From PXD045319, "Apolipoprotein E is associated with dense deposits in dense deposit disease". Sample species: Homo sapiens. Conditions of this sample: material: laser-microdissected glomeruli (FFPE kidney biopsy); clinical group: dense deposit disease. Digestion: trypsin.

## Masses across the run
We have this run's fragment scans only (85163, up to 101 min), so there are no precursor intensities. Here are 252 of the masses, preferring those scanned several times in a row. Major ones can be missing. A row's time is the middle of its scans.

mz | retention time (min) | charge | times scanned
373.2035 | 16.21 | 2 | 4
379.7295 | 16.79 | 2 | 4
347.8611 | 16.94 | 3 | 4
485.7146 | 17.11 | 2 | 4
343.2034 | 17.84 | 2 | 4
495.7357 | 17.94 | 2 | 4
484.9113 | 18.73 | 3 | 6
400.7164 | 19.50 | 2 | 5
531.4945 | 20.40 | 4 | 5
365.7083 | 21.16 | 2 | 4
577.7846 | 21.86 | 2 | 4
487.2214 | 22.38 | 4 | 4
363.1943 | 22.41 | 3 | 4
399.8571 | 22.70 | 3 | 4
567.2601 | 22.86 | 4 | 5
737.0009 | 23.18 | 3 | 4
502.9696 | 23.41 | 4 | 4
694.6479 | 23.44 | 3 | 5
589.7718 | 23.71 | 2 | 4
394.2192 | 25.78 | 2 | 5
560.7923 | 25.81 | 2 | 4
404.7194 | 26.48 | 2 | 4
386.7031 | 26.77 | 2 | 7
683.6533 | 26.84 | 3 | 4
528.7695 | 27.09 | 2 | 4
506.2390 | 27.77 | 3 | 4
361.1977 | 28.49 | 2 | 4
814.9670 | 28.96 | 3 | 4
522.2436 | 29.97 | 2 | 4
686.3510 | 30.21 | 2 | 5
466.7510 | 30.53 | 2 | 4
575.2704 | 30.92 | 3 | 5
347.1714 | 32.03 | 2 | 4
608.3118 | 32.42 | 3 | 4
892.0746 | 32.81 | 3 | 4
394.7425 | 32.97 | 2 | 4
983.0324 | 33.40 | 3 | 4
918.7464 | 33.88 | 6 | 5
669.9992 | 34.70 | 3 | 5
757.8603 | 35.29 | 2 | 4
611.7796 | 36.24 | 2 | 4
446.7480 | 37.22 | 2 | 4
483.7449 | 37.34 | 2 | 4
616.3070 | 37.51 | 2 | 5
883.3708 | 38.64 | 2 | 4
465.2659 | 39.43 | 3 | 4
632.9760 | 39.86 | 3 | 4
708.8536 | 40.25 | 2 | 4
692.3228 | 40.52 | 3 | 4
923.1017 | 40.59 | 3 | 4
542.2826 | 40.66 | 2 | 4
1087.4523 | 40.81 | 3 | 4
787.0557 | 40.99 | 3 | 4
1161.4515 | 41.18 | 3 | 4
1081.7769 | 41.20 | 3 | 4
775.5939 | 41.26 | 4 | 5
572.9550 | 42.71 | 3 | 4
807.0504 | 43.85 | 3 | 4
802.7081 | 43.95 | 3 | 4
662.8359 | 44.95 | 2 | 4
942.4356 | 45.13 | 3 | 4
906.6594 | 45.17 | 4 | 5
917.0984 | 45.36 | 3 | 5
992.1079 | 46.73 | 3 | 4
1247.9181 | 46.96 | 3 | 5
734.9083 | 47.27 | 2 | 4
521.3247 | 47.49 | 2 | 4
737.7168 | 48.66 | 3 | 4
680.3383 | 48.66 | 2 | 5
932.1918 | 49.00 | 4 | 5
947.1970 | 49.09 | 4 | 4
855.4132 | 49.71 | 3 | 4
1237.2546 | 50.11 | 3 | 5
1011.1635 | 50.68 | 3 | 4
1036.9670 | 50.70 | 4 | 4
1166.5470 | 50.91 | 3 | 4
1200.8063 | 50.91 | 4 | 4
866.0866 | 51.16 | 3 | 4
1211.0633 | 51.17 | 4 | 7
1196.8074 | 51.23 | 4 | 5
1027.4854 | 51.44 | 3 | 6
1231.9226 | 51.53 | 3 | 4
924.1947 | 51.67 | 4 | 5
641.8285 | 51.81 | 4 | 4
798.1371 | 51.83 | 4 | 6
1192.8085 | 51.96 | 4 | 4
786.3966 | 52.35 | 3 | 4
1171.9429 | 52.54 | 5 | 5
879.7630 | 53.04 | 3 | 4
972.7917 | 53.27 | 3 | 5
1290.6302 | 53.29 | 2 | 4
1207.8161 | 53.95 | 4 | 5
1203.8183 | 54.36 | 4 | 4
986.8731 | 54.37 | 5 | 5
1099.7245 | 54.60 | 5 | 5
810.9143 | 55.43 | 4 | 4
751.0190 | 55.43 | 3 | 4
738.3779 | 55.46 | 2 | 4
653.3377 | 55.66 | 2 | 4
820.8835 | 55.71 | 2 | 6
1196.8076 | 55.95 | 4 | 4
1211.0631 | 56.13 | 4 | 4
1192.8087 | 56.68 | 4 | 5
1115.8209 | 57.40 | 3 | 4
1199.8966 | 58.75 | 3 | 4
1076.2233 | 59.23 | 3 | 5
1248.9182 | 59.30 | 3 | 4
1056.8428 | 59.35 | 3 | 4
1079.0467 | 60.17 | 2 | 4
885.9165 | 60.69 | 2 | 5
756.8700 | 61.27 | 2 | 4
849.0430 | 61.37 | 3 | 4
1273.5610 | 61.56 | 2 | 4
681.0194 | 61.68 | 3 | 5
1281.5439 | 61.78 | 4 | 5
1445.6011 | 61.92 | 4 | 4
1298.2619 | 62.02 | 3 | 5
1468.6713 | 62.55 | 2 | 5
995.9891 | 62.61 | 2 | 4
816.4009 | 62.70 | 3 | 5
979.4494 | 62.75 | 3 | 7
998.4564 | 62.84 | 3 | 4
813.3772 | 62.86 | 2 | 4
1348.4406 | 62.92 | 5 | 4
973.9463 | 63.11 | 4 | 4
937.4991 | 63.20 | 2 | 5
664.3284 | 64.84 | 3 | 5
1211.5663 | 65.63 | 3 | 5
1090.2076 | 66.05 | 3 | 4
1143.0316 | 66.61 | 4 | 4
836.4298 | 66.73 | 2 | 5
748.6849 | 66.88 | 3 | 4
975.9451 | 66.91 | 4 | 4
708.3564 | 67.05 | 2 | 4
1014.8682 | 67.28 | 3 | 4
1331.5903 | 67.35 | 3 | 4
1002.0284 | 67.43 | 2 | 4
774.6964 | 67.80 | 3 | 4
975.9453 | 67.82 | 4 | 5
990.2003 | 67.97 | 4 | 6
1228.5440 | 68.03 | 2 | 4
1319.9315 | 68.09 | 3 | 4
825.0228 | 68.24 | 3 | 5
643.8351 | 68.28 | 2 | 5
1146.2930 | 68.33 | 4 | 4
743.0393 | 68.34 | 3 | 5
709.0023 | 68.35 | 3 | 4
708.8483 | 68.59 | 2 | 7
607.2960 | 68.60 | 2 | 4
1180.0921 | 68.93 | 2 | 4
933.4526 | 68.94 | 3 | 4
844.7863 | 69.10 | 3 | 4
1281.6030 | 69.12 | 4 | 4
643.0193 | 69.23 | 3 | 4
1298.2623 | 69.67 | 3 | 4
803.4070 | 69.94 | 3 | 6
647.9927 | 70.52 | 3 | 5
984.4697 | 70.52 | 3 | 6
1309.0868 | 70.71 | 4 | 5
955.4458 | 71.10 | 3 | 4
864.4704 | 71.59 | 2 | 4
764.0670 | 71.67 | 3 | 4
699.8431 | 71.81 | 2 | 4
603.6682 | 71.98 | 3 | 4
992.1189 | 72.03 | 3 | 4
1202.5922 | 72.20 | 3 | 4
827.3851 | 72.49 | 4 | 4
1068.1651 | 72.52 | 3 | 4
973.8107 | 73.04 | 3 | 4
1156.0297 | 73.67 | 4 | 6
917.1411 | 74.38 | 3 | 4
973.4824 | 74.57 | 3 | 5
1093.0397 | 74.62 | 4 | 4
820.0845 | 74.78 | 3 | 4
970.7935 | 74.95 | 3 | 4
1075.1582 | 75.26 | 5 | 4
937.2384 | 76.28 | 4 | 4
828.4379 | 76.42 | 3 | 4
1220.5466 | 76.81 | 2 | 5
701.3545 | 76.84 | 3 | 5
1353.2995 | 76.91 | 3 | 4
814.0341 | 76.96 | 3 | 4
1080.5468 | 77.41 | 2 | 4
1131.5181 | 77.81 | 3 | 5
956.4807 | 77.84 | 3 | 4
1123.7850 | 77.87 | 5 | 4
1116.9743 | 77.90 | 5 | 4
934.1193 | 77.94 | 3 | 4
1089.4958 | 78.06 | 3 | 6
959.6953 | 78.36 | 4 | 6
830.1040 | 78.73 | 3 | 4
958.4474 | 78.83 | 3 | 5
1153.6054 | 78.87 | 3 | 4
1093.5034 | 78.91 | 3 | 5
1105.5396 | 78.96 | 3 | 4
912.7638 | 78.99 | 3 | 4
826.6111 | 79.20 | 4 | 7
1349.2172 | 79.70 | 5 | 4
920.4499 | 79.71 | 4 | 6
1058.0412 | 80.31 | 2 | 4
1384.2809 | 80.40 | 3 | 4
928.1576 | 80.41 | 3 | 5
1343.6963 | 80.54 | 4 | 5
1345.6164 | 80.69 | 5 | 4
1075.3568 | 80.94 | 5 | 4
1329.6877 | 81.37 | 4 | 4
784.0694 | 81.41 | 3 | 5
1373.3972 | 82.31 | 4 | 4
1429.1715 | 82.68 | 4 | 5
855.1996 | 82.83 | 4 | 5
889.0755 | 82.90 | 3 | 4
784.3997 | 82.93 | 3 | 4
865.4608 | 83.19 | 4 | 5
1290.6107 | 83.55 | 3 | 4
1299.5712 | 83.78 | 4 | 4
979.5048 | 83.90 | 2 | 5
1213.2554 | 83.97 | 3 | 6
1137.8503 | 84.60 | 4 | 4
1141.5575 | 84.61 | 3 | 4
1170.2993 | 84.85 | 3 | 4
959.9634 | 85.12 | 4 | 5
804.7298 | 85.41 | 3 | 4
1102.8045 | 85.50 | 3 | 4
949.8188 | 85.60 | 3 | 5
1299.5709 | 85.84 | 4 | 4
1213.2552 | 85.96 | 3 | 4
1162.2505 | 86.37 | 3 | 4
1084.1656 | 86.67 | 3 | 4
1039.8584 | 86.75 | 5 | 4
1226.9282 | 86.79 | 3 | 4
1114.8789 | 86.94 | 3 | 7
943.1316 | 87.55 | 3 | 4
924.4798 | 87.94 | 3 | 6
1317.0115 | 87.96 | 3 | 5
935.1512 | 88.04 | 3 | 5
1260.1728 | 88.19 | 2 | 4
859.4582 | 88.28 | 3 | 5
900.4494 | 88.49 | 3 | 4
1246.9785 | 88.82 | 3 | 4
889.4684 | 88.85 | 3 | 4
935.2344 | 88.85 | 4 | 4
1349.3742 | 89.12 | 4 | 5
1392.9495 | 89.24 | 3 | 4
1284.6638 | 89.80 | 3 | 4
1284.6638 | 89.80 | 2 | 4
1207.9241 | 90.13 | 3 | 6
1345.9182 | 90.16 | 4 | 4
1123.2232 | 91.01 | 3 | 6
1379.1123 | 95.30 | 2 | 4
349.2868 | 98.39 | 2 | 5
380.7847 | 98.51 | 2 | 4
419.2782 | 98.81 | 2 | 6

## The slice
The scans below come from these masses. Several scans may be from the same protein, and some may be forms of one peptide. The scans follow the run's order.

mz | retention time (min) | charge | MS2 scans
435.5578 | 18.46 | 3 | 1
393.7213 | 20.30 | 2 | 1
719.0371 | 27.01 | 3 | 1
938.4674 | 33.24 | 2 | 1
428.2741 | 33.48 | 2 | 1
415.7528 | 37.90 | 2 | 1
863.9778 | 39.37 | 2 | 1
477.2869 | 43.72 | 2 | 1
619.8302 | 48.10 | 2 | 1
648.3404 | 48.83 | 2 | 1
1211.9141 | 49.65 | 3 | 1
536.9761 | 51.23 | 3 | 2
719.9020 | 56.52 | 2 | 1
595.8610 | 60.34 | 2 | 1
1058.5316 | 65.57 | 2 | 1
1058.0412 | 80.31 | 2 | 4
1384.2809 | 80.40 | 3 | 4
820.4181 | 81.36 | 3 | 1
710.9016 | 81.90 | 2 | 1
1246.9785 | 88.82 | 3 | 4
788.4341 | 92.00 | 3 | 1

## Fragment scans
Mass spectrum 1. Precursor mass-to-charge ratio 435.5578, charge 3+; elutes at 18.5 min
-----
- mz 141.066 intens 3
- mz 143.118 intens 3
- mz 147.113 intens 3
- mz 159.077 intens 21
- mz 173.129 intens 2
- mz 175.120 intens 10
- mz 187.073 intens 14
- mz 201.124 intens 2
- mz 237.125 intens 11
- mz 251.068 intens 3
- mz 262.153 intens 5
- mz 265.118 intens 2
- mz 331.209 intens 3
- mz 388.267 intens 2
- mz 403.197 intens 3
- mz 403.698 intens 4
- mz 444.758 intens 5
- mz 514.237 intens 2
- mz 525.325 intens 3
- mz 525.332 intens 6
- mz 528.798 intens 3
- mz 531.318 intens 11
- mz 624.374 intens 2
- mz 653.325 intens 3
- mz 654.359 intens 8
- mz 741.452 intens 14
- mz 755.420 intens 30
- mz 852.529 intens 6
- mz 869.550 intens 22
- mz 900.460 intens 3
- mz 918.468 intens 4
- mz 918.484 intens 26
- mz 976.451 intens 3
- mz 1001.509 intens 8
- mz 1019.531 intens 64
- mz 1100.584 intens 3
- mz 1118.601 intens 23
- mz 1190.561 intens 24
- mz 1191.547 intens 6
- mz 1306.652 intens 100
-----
Assignments: 175.120 (y1 +R), 388.267 (y3 +AK[+14.0157]), 525.325 (y4 +H), 755.420 (y6 +TE), 918.484 (y7 +Y), 1019.531 (y8 +T), 1118.601 (y9 +V), 187.073 (b2 +DA), 1100.584 (y9-H2O), 159.077 (a2), 173.129 (internal VT-CO), 201.124 (internal VT), 237.125 (internal TY-CO), 265.118 (internal TY)
Call: DAVTYTEHAK[+14.0157]R (90%)
Protein: Histone H4 (H4C1, P62805)

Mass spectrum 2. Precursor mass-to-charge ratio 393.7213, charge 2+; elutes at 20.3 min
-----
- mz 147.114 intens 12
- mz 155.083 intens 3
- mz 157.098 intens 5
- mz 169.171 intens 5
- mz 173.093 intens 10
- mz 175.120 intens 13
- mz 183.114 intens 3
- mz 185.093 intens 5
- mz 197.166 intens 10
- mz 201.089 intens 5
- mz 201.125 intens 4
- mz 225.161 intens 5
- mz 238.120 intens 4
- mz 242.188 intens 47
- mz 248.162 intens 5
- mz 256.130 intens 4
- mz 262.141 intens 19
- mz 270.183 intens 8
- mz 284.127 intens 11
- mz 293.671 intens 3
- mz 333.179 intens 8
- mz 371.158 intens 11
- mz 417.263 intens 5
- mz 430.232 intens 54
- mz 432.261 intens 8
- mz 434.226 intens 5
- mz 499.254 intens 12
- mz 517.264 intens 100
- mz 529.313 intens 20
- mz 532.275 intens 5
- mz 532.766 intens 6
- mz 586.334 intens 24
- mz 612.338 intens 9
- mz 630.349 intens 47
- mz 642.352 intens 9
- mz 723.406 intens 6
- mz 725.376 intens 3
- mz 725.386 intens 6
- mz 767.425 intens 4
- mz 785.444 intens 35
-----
Assignments: 147.114 (y1 +K), 262.141 (y2 +D), 333.179 (y3 +A), 430.232 (y4 +P), 517.264 (y5 +S), 630.349 (y6 +L), 157.098 (b1 +[+57.0215]-V), 270.183 (b2 +L), 499.254 (y5-H2O), 612.338 (y6-H2O), 242.188 (a2), 183.114 (internal LS-H2O), 185.093 (internal SP), 201.125 (internal LS), 238.120 (internal SPA-H2O), 256.130 (internal SPA), 284.127 (internal PAD), 371.158 (internal SPAD)
Call: [+57.0215]-VLSPADK (85%)
Protein: Hemoglobin subunit alpha (HBA1, P69905) (or a close relative)

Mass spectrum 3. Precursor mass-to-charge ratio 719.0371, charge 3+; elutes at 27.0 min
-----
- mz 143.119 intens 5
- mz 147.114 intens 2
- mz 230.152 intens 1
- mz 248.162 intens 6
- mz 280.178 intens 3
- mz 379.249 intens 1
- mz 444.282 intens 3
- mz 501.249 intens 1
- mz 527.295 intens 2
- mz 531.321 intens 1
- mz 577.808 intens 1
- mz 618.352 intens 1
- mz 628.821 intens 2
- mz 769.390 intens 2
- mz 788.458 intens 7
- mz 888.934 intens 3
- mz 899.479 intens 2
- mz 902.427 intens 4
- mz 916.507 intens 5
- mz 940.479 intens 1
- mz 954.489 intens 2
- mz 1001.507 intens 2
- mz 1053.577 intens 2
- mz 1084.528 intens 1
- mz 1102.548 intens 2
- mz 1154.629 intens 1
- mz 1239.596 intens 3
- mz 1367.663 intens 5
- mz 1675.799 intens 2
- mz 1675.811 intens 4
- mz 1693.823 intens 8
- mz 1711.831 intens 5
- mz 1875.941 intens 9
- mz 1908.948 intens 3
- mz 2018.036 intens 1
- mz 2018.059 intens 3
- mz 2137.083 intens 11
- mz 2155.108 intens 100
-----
Assignments: 147.114 (y1 +K), 248.162 (y2 +T), 444.282 (y4 +PV), 531.321 (y5 +S), 618.352 (y6 +S), 788.458 (y8 +GL), 916.507 (y9 +Q), 1053.577 (y10 +H), 527.295 (y10^2), 1154.629 (y11 +T), 577.808 (y11^2), 888.934 (y16^2), 1875.941 (y17 +V), 2018.036 (y18 +K[+14.0157]), 280.178 (b2 +HK[+14.0157]), 379.249 (b3 +V), 902.427 (b7), 1001.507 (b8 +V), 501.249 (b8^2), 1102.548 (b9 +T), 1239.596 (b10 +H), 1367.663 (b11 +Q), 769.390 (b13^2 +GL), 1711.831 (b15 +SS), 954.489 (b17^2 +PV), 230.152 (y2-H2O), 899.479 (y9-NH3), 1084.528 (b9-H2O), 1693.823 (b15-H2O), 2155.108 (p)
Call: HK[+14.0157]VYAC[+57.0215]EVTHQGLSSPVTK (90%)
Protein: Immunoglobulin kappa light chain (P0DOX7) (or a close relative)

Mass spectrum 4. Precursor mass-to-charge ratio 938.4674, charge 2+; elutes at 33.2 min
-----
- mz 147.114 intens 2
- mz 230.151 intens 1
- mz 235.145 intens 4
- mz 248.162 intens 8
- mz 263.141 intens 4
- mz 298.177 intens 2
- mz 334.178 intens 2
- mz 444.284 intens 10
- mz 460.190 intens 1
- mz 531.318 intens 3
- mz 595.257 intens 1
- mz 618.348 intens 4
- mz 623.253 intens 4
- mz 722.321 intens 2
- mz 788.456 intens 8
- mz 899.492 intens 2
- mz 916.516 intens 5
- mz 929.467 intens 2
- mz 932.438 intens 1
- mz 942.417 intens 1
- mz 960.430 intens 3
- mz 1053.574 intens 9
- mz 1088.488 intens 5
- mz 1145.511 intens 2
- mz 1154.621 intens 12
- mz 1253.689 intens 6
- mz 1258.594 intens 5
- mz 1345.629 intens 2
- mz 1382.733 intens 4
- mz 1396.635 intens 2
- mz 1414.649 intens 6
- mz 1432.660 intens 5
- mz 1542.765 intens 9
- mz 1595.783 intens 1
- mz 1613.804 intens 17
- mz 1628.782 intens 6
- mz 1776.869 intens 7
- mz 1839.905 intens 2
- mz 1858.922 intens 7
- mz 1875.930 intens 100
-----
Against scan 3, the neutral mass is about 279.17 Da lighter. The peaks in common include scan 3's y2, y4, y5, y6, y8, y9, y10 and y11. Moved by the same mass: scan 3's b7 to 623.253 (b5 here), b8 to 722.321 (b6 here), b10 to 960.430 (b8 here), b11 to 1088.488 (b9 here), b15 to 1432.660 (b13 here).
Assignments: 147.114 (y1 +K), 248.162 (y2 +T), 444.284 (y4 +PV), 531.318 (y5 +S), 618.348 (y6 +S), 788.456 (y8 +GL), 916.516 (y9 +Q), 1053.574 (y10 +H), 1154.621 (y11 +T), 1253.689 (y12 +V), 1382.733 (y13 +E), 1542.765 (y14 +C[+57.0215]), 1613.804 (y15 +A), 1776.869 (y16 +Y), 263.141 (b2 +VY), 334.178 (b3 +A), 623.253 (b5 +C[+57.0215]E), 722.321 (b6 +V), 960.430 (b8 +TH), 1088.488 (b9 +Q), 1145.511 (b10 +G), 1258.594 (b11 +L), 1345.629 (b12 +S), 1432.660 (b13 +S), 1628.782 (b15 +PV), 230.151 (y2-H2O), 899.492 (y9-NH3), 1595.783 (y15-H2O), 942.417 (b8-H2O), 1414.649 (b13-H2O), 235.145 (a2), 595.257 (a5), 932.438 (a8), 929.467 (p-H2O^2), 1875.930 (p), 298.177 (internal PVT), 460.190 (internal AC[+57.0215]EV)
Call: VYAC[+57.0215]EVTHQGLSSPVTK (99%)
Protein: Immunoglobulin kappa light chain (P0DOX7) (or a close relative)

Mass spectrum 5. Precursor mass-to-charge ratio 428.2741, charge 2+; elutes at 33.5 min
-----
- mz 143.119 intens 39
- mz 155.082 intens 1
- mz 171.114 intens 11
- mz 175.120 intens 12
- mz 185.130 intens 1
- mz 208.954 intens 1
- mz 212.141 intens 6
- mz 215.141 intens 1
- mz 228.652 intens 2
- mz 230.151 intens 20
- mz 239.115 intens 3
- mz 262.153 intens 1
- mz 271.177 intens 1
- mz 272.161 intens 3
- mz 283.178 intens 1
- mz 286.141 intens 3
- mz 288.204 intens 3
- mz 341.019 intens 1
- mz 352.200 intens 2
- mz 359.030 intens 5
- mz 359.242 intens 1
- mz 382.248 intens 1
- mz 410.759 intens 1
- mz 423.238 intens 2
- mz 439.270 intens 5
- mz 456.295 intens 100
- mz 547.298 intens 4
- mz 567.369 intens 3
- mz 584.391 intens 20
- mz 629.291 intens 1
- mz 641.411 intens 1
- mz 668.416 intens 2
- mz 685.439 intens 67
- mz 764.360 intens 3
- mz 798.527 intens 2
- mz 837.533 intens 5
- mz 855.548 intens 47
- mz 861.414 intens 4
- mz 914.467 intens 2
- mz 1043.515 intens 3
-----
Assignments: 175.120 (y1 +R), 288.204 (y2 +I), 359.242 (y3 +A), 456.295 (y4 +P), 228.652 (y4^2), 584.391 (y5 +K), 685.439 (y6 +T), 798.527 (y7 +I), 171.114 (b2 +GI), 272.161 (b3 +T), 271.177 (y2-NH3), 439.270 (y4-NH3), 567.369 (y5-NH3), 668.416 (y6-NH3), 382.248 (b4-H2O), 143.119 (a2), 855.548 (p), 185.130 (internal AI), 212.141 (internal TK-H2O), 215.141 (internal IT), 230.151 (internal TK)
Call: GITKPAIR (99%)
Protein: Histone H4 (H4C1, P62805)

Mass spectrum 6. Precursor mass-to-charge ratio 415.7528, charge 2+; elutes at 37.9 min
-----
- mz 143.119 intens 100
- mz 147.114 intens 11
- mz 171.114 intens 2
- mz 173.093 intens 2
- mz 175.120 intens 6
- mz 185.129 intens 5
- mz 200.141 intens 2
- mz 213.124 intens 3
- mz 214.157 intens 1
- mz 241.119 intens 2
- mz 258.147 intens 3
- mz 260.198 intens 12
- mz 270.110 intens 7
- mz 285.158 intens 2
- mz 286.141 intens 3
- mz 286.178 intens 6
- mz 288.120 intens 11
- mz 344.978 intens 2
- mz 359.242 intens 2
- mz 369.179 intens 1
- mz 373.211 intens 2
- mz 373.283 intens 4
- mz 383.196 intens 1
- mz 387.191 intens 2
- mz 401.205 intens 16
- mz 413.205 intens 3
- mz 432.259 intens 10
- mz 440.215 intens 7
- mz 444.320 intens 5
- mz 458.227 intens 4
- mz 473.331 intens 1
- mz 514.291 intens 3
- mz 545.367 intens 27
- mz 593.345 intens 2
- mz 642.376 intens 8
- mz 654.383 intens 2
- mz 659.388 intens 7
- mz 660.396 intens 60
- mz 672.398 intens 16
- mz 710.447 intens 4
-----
Assignments: 147.114 (y1 +K), 260.198 (y2 +L), 373.283 (y3 +I), 444.320 (y4 +A), 258.147 (b2 +EK), 387.191 (b3 +E), 458.227 (b4 +A), 241.119 (b2-NH3), 369.179 (b3-H2O), 440.215 (b4-H2O)
Call: EKEAILK (70%)

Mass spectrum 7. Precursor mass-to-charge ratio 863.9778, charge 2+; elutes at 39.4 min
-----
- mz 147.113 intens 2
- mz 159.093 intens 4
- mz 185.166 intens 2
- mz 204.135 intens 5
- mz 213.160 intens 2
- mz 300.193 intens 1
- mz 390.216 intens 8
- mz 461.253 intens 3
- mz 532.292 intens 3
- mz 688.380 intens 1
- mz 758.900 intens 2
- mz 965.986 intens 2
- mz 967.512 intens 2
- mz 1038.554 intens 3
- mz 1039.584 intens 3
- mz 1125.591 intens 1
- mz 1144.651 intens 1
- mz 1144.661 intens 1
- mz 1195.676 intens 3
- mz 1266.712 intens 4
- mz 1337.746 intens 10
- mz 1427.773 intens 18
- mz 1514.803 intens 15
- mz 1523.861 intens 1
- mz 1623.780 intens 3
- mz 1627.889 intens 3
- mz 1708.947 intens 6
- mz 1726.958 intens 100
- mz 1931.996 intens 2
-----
Assignments: 147.113 (y1 +K), 204.135 (y2 +G), 390.216 (y3 +W), 461.253 (y4 +A), 532.292 (y5 +A), 1144.651 (y10), 1427.773 (y13 +PAD), 1514.803 (y14 +S), 1627.889 (y15 +L), 213.160 (b2 +VL), 300.193 (b3 +S), 1195.676 (b11), 1266.712 (b12 +A), 1337.746 (b13 +A), 185.166 (a2), 1726.958 (p), 159.093 (imm. W)
Call: VLSPADKTNVK[+42.0106]AAWGK (60%) or VLSPADK[+42.0106]TNVKAAWGK (25%)
Protein: Hemoglobin subunit alpha (HBA1, P69905) (or a close relative)

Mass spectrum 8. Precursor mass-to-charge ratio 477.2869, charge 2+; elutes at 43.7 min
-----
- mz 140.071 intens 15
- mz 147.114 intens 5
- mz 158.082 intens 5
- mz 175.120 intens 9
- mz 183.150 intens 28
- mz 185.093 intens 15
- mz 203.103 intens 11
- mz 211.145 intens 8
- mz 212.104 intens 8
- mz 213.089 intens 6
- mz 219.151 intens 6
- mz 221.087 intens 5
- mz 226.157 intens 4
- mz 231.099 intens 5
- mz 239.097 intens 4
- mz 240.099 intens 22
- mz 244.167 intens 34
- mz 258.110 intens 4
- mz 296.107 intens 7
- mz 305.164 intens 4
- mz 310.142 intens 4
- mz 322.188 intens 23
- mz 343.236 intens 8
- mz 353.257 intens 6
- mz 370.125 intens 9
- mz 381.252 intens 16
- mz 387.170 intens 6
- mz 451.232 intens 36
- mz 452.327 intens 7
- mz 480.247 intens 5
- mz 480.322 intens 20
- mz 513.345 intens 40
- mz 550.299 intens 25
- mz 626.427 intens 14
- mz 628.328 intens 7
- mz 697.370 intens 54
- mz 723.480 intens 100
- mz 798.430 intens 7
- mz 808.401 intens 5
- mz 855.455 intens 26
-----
Assignments: 147.114 (y1 +K), 244.167 (y2 +P), 343.236 (y3 +V), 513.345 (y5 +GL), 626.427 (y6 +I), 723.480 (y7 +P), 231.099 (b2 +ET), 226.157 (y2-H2O), 213.089 (b2-H2O), 310.142 (b3-H2O), 480.247 (b5-H2O), 203.103 (a2), 381.252 (internal PIGL), 480.322 (internal PIGLV)
Call: ETPIGLVPK (99%)
Protein: Phosphoenolpyruvate carboxykinase [GTP], mitochondrial (PCK2, Q16822)

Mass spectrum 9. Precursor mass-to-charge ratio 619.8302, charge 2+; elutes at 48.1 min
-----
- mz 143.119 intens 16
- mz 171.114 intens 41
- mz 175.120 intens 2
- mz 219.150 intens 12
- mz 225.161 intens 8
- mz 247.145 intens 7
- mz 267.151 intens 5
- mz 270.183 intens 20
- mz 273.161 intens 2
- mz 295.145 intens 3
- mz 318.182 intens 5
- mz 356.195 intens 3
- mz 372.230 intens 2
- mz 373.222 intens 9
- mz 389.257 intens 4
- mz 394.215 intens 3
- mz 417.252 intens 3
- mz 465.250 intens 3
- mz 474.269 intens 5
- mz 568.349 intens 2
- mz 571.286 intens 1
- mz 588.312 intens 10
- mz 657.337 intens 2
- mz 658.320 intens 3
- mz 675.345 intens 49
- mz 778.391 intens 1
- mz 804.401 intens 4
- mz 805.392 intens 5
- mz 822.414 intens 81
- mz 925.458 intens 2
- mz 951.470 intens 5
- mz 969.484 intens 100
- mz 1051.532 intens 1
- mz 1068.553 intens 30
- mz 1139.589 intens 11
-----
Assignments: 175.120 (y1 +R), 373.222 (y3 +PT), 474.269 (y4 +T), 588.312 (y5 +N), 675.345 (y6 +S), 822.414 (y7 +F), 969.484 (y8 +F), 1068.553 (y9 +V), 1139.589 (y10 +A), 171.114 (b2 +VA), 270.183 (b3 +V), 417.252 (b4 +F), 356.195 (y3-NH3), 571.286 (y5-NH3), 657.337 (y6-H2O), 658.320 (y6-NH3), 804.401 (y7-H2O), 805.392 (y7-NH3), 951.470 (y8-H2O), 1051.532 (y9-NH3), 143.119 (a2), 389.257 (a4), 219.150 (internal VF-CO), 247.145 (internal VF), 267.151 (internal FF-CO), 295.145 (internal FF), 318.182 (internal AVF), 394.215 (internal VFF), 465.250 (internal AVFF)
Call: VAVFFSNTPTR (99%)
Protein: Collagen alpha-3(VI) chain (COL6A3, P12111)

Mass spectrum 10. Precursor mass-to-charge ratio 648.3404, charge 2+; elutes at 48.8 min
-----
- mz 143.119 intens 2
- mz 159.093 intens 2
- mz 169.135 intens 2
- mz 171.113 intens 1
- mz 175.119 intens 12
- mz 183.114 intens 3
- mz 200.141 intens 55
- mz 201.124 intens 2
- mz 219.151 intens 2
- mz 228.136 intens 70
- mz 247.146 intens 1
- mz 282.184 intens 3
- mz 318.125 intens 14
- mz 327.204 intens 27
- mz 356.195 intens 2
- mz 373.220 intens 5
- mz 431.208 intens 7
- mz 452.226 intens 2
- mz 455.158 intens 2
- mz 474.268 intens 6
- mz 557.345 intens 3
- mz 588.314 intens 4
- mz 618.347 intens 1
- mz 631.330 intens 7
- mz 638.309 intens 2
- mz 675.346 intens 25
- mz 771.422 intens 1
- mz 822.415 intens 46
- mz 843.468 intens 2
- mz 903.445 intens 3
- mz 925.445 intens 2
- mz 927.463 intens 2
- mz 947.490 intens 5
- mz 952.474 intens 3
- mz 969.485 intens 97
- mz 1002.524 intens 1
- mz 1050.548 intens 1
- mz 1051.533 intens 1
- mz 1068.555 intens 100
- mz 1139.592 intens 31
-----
Compared with scan 9, the neutral mass is about 57.02 Da heavier. The peaks in common include scan 9's y1, y3, y5, y6, y8, y9 and y10. Shifted by that mass: that scan's b2 to 228.136, b3 to 327.204, b4 to 474.268.
Assignments: 175.119 (y1 +R), 373.220 (y3 +PT), 588.314 (y5 +NT), 675.346 (y6 +S), 969.485 (y8 +FF), 1068.555 (y9 +V), 1139.592 (y10 +A), 228.136 (b2 +[+57.0215]-VA), 327.204 (b3 +V), 474.268 (b4 +F), 822.415 (b7 +FSN), 356.195 (y3-NH3), 1050.548 (y9-H2O), 1051.533 (y9-NH3), 200.141 (a2), 143.119 (internal AV-CO), 171.113 (internal AV), 219.151 (internal VF-CO), 247.146 (internal VF)
Call: [+57.0215]-VAVFFSNTPTR (80%)
Protein: Collagen alpha-3(VI) chain (COL6A3, P12111), if the peptide is right

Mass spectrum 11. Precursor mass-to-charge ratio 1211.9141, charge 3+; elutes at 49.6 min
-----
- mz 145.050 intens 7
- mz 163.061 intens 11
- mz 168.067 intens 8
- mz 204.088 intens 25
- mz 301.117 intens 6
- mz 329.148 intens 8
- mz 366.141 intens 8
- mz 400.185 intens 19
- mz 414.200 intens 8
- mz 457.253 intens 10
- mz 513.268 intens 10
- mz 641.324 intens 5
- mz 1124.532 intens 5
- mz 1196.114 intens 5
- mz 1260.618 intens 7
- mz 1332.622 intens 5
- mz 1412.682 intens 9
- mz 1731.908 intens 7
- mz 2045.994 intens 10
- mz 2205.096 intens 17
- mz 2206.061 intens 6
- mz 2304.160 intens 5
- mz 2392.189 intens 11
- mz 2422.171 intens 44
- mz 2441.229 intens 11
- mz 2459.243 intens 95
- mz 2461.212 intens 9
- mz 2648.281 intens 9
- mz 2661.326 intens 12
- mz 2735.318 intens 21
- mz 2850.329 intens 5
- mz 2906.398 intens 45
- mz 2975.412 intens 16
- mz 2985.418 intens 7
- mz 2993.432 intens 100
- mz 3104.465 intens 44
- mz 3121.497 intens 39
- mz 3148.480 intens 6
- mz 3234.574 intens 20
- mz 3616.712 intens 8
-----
Assignments: 1731.908 (y16), 2205.096 (y20), 2304.160 (y21 +V), 1196.114 (y22^2 +S), 1260.618 (y23^2 +E), 2648.281 (y24 +Q), 2735.318 (y25 +S), 2906.398 (y27 +GN), 2993.432 (y28 +S), 3121.497 (y29 +Q), 3234.574 (y30 +L), 329.148 (b3 +VDN), 400.185 (b4 +A), 513.268 (b5 +L), 641.324 (b6 +Q), 2975.412 (y28-H2O), 3104.465 (y29-NH3), 301.117 (internal DNA), 414.200 (internal DNAL)
Call: VDNALQSGNSQESVTEQDSK[+14.0157]DSTYSLSSTLTLSK (25%)
Protein: Immunoglobulin kappa light chain (P0DOX7) (or a close relative), if the peptide is right

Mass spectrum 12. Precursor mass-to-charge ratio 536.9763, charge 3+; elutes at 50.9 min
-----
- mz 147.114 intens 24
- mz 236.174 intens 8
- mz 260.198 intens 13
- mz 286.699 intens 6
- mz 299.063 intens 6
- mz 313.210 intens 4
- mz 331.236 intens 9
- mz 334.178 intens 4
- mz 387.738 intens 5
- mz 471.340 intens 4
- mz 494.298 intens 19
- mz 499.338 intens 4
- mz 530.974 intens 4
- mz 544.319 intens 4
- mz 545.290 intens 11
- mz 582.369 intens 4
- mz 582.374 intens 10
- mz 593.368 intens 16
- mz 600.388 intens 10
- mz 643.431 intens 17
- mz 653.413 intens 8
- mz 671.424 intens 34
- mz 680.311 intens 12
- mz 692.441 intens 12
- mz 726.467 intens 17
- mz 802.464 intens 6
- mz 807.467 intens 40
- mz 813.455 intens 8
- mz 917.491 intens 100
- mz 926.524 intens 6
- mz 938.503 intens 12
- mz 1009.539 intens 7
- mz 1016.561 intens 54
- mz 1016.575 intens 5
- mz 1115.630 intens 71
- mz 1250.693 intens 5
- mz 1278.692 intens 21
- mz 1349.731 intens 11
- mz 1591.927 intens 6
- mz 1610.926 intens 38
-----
Assignments: 147.114 (y1 +K), 260.198 (y2 +L), 331.236 (y3 +A), 494.298 (y4 +Y), 593.368 (y5 +V), 692.441 (y6 +V), 807.467 (y7 +D), 938.503 (y8 +M), 1009.539 (y9 +A), 499.338 (b4), 600.388 (b5 +T), 671.424 (b6 +A), 802.464 (b7 +M), 917.491 (b8 +D), 1016.561 (b9 +V), 1115.630 (b10 +V), 1278.692 (b11 +Y), 1349.731 (b12 +A), 582.374 (b5-H2O), 653.413 (b6-H2O), 471.340 (a4), 643.431 (a6), 1250.693 (a11), 530.974 (p-H2O^3), 334.178 (internal VYA)
Call: RK[+14.0157]TVTAMDVVYALK (80%) or R[+14.0157]KTVTAMDVVYALK (10%)
Protein: Histone H4 (H4C1, P62805)

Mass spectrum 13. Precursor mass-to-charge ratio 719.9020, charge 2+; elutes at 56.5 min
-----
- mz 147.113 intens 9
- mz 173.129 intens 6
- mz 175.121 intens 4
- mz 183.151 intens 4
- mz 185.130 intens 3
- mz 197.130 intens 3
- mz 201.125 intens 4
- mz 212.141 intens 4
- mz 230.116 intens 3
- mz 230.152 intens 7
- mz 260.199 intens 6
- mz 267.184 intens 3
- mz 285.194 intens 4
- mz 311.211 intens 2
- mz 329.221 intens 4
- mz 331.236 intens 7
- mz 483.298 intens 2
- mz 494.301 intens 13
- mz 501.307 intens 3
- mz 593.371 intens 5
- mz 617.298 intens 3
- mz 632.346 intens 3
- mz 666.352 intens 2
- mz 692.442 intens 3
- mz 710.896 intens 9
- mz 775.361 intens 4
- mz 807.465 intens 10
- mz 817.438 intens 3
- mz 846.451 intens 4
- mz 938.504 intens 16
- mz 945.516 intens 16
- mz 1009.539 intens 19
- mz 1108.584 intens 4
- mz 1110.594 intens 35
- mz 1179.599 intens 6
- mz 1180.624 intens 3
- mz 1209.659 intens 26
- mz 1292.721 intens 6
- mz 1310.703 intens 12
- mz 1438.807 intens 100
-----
Assignments: 147.113 (y1 +K), 260.199 (y2 +L), 331.236 (y3 +A), 494.301 (y4 +Y), 593.371 (y5 +V), 692.442 (y6 +V), 807.465 (y7 +D), 938.504 (y8 +M), 1009.539 (y9 +A), 1110.594 (y10 +T), 1209.659 (y11 +V), 1310.703 (y12 +T), 230.152 (b2 +KT), 329.221 (b3 +V), 501.307 (b5 +TA), 632.346 (b6 +M), 846.451 (b8 +DV), 945.516 (b9 +V), 1108.584 (b10 +Y), 1179.599 (b11 +A), 1292.721 (b12 +L), 212.141 (b2-H2O), 311.211 (b3-H2O), 483.298 (b5-H2O), 710.896 (p-H2O^2), 1438.807 (p), 173.129 (internal TV-CO), 185.130 (internal AL), 201.125 (internal TV)
Call: KTVTAMDVVYALK (99%)
Protein: Histone H4 (H4C1, P62805)

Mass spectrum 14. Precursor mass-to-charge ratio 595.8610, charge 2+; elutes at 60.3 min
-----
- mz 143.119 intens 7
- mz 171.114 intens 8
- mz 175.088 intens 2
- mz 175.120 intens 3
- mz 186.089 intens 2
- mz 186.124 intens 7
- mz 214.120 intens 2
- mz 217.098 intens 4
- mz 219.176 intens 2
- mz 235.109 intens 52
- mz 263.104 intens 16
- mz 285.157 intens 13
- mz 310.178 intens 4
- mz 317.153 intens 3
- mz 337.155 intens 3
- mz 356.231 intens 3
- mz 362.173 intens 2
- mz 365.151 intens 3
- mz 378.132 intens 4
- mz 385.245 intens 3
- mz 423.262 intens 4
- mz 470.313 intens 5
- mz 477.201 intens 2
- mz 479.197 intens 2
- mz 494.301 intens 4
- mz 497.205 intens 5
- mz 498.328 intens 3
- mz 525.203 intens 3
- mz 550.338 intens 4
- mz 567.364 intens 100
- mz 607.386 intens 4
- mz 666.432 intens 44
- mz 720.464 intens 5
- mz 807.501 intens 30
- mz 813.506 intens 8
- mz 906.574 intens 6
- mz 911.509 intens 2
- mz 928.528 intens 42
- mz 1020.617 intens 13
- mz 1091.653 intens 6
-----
Assignments: 310.178 (y2 +YK), 423.262 (y3 +L), 494.301 (y4 +A), 607.386 (y5 +L), 720.464 (y6 +L), 807.501 (y7 +S), 906.574 (y8 +V), 1020.617 (y9 +N), 1091.653 (y10 +A), 171.114 (b2 +VA), 285.157 (b3 +N), 143.119 (a2), 385.245 (internal SLLA)
Call: VANVSLLALYK (99%)
Protein: Small ribosomal subunit protein uS12 (RPS23, P62266)
Another precursor seems to contribute: DFDFVPPVVR, charge 2, m/z 595.81; its peaks: 175.120 (y1), 263.104 (b2), 378.132 (b3), 470.313 (y4), 525.203 (b4), 567.364 (y5), 666.432 (y6), 813.506 (y7), 928.528 (y8)

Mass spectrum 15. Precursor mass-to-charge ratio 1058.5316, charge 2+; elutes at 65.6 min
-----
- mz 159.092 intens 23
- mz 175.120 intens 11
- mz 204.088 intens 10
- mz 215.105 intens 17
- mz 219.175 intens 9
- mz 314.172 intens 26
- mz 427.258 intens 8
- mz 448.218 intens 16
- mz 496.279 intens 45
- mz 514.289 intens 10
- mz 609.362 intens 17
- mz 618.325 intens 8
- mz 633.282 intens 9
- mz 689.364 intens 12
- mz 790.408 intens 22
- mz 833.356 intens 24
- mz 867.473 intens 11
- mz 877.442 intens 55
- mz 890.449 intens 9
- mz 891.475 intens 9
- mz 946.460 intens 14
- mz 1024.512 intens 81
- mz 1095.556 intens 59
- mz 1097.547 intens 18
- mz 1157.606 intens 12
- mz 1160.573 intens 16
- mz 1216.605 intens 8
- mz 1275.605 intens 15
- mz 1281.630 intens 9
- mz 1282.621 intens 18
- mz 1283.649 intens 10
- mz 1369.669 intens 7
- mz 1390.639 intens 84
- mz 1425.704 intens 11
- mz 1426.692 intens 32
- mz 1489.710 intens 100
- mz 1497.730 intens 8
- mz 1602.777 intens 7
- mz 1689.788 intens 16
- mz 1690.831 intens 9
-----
Assignments: 175.120 (y1 +R), 633.282 (y5), 833.356 (y7 +AE), 1160.573 (y10 +LTI), 1275.605 (y11 +D), 1390.639 (y12 +N[+0.9840]), 1489.710 (y13 +V), 1602.777 (y14 +I), 1689.788 (y15 +S), 215.105 (b2 +DV), 314.172 (b3 +V), 427.258 (b4 +L), 514.289 (b5 +S), 496.279 (b5-H2O), 609.362 (b6-H2O)
Call: DVVLSIVN[+0.9840]DLTIAESNC[+57.0215]PR (99%)
Protein: Collagen alpha-3(VI) chain (COL6A3, P12111)

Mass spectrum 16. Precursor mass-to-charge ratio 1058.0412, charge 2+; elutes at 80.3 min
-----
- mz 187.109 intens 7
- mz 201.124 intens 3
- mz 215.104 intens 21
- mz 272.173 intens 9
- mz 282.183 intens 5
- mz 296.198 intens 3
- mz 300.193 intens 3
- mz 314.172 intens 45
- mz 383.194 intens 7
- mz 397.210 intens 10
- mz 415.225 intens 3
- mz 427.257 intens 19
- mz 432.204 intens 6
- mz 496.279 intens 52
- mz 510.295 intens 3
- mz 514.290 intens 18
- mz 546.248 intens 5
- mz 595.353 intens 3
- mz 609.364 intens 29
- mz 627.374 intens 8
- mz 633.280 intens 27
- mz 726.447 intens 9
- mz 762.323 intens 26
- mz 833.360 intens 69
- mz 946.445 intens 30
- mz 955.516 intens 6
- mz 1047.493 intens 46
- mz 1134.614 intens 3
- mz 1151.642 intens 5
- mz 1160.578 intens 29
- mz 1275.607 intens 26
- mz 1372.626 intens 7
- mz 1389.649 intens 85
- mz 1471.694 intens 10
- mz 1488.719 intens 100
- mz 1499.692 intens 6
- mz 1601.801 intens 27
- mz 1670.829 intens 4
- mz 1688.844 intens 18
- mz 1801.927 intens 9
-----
Relative to scan 15, the neutral mass is about 0.98 Da lighter. Shared peaks include scan 15's b2, b3, b4, b5, y5, y7, y10 and y11. Shifted by that mass: scan 15's y12 to 1389.649, y13 to 1488.719, y14 to 1601.801.
Assignments: 272.173 (y2 +PR), 432.204 (y3 +C[+57.0215]), 546.248 (y4 +N), 633.280 (y5 +S), 762.323 (y6 +E), 833.360 (y7 +A), 946.445 (y8 +I), 1047.493 (y9 +T), 1160.578 (y10 +L), 1275.607 (y11 +D), 1389.649 (y12 +N), 1488.719 (y13 +V), 1601.801 (y14 +I), 1688.844 (y15 +S), 1801.927 (y16 +L), 215.104 (b2 +DV), 314.172 (b3 +V), 427.257 (b4 +L), 514.290 (b5 +S), 627.374 (b6 +I), 726.447 (b7 +V), 955.516 (b9 +ND), 1372.626 (y12-NH3), 1471.694 (y13-NH3), 1670.829 (y15-H2O), 496.279 (b5-H2O), 609.364 (b6-H2O), 1151.642 (b11-H2O), 187.109 (a2), 201.124 (internal LS), 282.183 (internal VLS-H2O), 300.193 (internal VLS)
Call: DVVLSIVNDLTIAESNC[+57.0215]PR (99%)
Protein: Collagen alpha-3(VI) chain (COL6A3, P12111)

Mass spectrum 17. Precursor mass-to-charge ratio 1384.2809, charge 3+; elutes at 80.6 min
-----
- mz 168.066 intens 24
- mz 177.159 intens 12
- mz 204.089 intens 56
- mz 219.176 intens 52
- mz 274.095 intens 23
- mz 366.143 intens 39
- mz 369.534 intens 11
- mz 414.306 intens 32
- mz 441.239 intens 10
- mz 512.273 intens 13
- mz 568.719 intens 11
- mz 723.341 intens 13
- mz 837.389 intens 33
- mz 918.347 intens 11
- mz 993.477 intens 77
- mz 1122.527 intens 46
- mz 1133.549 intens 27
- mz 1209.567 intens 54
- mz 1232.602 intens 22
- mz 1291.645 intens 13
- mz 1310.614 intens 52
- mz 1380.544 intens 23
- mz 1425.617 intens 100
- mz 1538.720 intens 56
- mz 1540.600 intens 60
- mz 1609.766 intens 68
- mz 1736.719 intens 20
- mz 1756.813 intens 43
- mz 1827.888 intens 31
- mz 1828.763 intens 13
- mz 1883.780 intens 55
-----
Assignments: 723.341 (y6), 837.389 (y7 +N), 993.477 (y9 +GV), 1122.527 (y10 +E), 1209.567 (y11 +S), 1310.614 (y12 +T), 1425.617 (y13 +D), 1538.720 (y14 +L), 1609.766 (y15 +A), 1756.813 (y16 +F), 1827.888 (y17 +A), 1380.544 (b11), 1540.600 (b12 +C[+57.0215]), 1736.719 (b14 +PV), 1883.780 (b15 +F), 441.239 (internal PTEL), 512.273 (internal PTELA)
Call: DKC[+57.0215]PC[+57.0215]C[+57.0215]YGPLEC[+57.0215]PVFPTELAFALDTSEGVNQDTFGR (90%)
Protein: Collagen alpha-3(VI) chain (COL6A3, P12111)

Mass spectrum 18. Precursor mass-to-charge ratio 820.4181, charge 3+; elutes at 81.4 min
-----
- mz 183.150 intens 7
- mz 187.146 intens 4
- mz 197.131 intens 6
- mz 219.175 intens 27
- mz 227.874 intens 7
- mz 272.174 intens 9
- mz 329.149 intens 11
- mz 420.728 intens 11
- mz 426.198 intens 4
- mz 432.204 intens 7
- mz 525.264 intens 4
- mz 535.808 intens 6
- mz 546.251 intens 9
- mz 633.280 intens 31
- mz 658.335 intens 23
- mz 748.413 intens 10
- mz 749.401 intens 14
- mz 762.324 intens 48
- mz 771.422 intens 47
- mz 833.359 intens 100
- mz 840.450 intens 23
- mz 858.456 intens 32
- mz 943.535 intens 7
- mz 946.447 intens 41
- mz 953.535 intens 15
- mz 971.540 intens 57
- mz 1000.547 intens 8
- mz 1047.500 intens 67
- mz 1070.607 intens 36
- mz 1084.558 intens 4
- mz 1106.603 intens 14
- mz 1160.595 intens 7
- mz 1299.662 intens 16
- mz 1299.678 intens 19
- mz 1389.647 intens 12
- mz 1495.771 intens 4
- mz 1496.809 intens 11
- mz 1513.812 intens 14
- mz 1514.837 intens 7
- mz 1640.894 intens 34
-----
Against scan 16, the neutral mass is about 344.16 Da heavier. Shared peaks include that scan's y3, y4, y5, y6, y7, y8, y9 and y12. Shifted by that mass: scan 16's b3 to 658.335 (b5 here), b4 to 771.422 (b6 here), b5 to 858.456 (b7 here), b6 to 971.540 (b8 here), b7 to 1070.607 (b9 here).
Assignments: 272.174 (y2 +PR), 432.204 (y3 +C[+57.0215]), 546.251 (y4 +N), 633.280 (y5 +S), 762.324 (y6 +E), 833.359 (y7 +A), 946.447 (y8 +I), 1047.500 (y9 +T), 1389.647 (y12 +NDL), 658.335 (b5), 771.422 (b6 +L), 858.456 (b7 +S), 971.540 (b8 +I), 1070.607 (b9 +V), 535.808 (b9^2), 1299.678 (b11 +ND), 1513.812 (b13 +LT), 840.450 (b7-H2O), 420.728 (b7-H2O^2), 953.535 (b8-H2O), 329.149 (internal VND)
Call: [+57.0215]-MRDVVLSIVNDLTIAESNC[+57.0215]PR (60%) or M[+57.0215]RDVVLSIVNDLTIAESNC[+57.0215]PR (5%) or MRD[+57.0215]VVLSIVNDLTIAESNC[+57.0215]PR (5%)
Protein: Collagen alpha-3(VI) chain (COL6A3, P12111), if the peptide is right

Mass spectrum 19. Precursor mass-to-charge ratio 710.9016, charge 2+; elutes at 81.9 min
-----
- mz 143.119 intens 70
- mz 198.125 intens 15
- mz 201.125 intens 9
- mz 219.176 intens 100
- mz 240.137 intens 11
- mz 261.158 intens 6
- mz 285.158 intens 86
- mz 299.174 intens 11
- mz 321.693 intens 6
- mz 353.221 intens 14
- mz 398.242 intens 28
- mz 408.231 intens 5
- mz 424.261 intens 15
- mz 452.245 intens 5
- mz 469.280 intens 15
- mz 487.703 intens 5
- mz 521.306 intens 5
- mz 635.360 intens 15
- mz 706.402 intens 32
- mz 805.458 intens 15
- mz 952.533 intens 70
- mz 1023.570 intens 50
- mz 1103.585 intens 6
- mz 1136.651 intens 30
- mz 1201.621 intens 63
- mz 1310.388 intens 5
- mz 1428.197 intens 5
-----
Assignments: 261.158 (y2 +NK), 408.231 (y3 +F), 521.306 (y4 +L), 635.360 (y5 +N), 706.402 (y6 +A), 805.458 (y7 +V), 952.533 (y8 +F), 1023.570 (y9 +A), 1136.651 (y10 +L), 285.158 (b2 +[+57.0215]-LN), 398.242 (b3 +L), 469.280 (b4 +A), 143.119 (a1), 299.174 (internal NLA)
Call: [+57.0215]-LNLAFVANLFNK (70%)
Protein: Plastin-3 (PLS3, P13797), if the peptide is right

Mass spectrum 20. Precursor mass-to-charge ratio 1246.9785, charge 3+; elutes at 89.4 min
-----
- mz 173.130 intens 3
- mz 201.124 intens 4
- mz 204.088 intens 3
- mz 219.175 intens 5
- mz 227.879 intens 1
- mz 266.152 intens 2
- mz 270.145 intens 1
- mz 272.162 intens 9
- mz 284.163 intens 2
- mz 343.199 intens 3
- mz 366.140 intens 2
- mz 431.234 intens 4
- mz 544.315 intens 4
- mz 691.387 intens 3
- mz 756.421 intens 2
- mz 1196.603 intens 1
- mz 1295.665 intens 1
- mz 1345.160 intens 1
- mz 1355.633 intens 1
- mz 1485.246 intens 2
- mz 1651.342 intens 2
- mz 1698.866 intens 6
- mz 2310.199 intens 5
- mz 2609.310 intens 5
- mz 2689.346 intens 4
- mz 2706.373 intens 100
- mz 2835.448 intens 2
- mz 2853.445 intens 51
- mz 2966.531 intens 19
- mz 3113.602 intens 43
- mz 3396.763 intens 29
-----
Assignments: 1196.603 (y9), 1295.665 (y10 +V), 2310.199 (y20), 2609.310 (y23 +PSD), 2706.373 (y24 +P), 2853.445 (y25 +F), 2966.531 (y26 +I), 3113.602 (y27 +F), 3396.763 (y30 +PSV), 1698.866 (y30^2), 201.124 (b2 +TV), 272.162 (b3 +A), 343.199 (b4 +A), 2689.346 (y24-NH3), 2835.448 (y25-H2O), 173.130 (a2), 266.152 (internal PSV-H2O), 284.163 (internal PSV), 431.234 (internal PSVF), 544.315 (internal PSVFI), 691.387 (internal PSVFIF)
Call: TVAAPSVFIFPPSDEQLK[+14.0157]SGTASVVC[+57.0215]LLNNFYPR (30%) or TVAAPSVFIFPPSDE[+14.0157]QLKSGTASVVC[+57.0215]LLNNFYPR (5%)
Protein: Immunoglobulin kappa light chain (P0DOX7) (or a close relative), if the peptide is right

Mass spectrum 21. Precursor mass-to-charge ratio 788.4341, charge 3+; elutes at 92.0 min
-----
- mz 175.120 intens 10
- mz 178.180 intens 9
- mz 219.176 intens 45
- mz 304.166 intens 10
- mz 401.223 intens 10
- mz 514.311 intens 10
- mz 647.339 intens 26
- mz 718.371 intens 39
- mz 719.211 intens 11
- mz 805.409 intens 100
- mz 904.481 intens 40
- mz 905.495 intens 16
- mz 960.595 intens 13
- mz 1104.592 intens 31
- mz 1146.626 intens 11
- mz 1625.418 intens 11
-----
Assignments: 175.120 (y1 +R), 304.166 (y2 +E), 647.339 (y5 +TLE), 718.371 (y6 +A), 805.409 (y7 +S), 904.481 (y8 +V), 1104.592 (y10 +SL), 401.223 (b3 +LTW), 514.311 (b4 +L), 1146.626 (b10)
Call: LTWLVSLFGELSLVSATLEER (99%)
Protein: Biliverdin reductase A (BLVRA, P53004)

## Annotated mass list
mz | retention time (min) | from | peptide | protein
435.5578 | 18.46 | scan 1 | DAVTYTEHAK[+14.0157]R | H4C1
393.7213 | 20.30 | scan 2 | [+57.0215]-VLSPADK | HBA1 (or a close relative)
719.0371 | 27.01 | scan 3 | HK[+14.0157]VYAC[+57.0215]EVTHQGLSSPVTK | Immunoglobulin kappa light chain (P0DOX7) (or a close relative)
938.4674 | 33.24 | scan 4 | VYAC[+57.0215]EVTHQGLSSPVTK | Immunoglobulin kappa light chain (P0DOX7) (or a close relative)
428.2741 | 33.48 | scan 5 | GITKPAIR | H4C1
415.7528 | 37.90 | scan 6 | EKEAILK (uncertain) | -
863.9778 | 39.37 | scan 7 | VLSPADKTNVK[+42.0106]AAWGK (site uncertain) | HBA1 (or a close relative)
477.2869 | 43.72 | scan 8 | ETPIGLVPK | PCK2
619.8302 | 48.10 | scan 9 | VAVFFSNTPTR | COL6A3
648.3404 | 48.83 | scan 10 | [+57.0215]-VAVFFSNTPTR (uncertain) | COL6A3, if the peptide is right
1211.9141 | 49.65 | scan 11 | VDNALQSGNSQESVTEQDSK[+14.0157]DSTYSLSSTLTLSK (only a guess) | Immunoglobulin kappa light chain (P0DOX7) (or a close relative), if the peptide is right
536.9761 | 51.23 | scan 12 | RK[+14.0157]TVTAMDVVYALK (site uncertain) | H4C1
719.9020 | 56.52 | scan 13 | KTVTAMDVVYALK | H4C1
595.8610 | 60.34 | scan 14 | VANVSLLALYK | RPS23
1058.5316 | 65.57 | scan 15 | DVVLSIVN[+0.9840]DLTIAESNC[+57.0215]PR | COL6A3
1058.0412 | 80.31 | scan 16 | DVVLSIVNDLTIAESNC[+57.0215]PR | COL6A3
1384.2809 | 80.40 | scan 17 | DKC[+57.0215]PC[+57.0215]C[+57.0215]YGPLEC[+57.0215]PVFPTELAFALDTSEGVNQDTFGR | COL6A3
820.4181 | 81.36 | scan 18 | [+57.0215]-MRDVVLSIVNDLTIAESNC[+57.0215]PR (uncertain) | COL6A3, if the peptide is right
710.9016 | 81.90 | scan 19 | [+57.0215]-LNLAFVANLFNK (uncertain) | PLS3, if the peptide is right
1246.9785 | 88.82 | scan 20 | TVAAPSVFIFPPSDEQLK[+14.0157]SGTASVVC[+57.0215]LLNNFYPR (only a guess) | Immunoglobulin kappa light chain (P0DOX7) (or a close relative), if the peptide is right
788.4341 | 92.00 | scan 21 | LTWLVSLFGELSLVSATLEER | BLVRA

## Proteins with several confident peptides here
- Scans 1, 5, 12 and 13: 4 peptides of Histone H4 (H4C1, P62805). These scans cover residues 29-36 and 69-92 of its 103 residues.
- Scans 2 and 7: 2 peptides of Hemoglobin subunit alpha (HBA1, P69905). These scans cover residues 2-17 of its 142 residues.
- Scans 3 and 4: 2 peptides of Immunoglobulin kappa light chain (P0DOX7). These scans cover residues 189-207 of its 214 residues. Each could also come from a close relative. Scans 11 and 20 may belong here too.
- Scans 9, 15, 16 and 17: 3 peptides of Collagen alpha-3(VI) chain (COL6A3, P12111). These scans cover residues 2385-2420, 2423-2441 and 2511-2521 of its 3177 residues. Scans 10 and 18 may belong here too.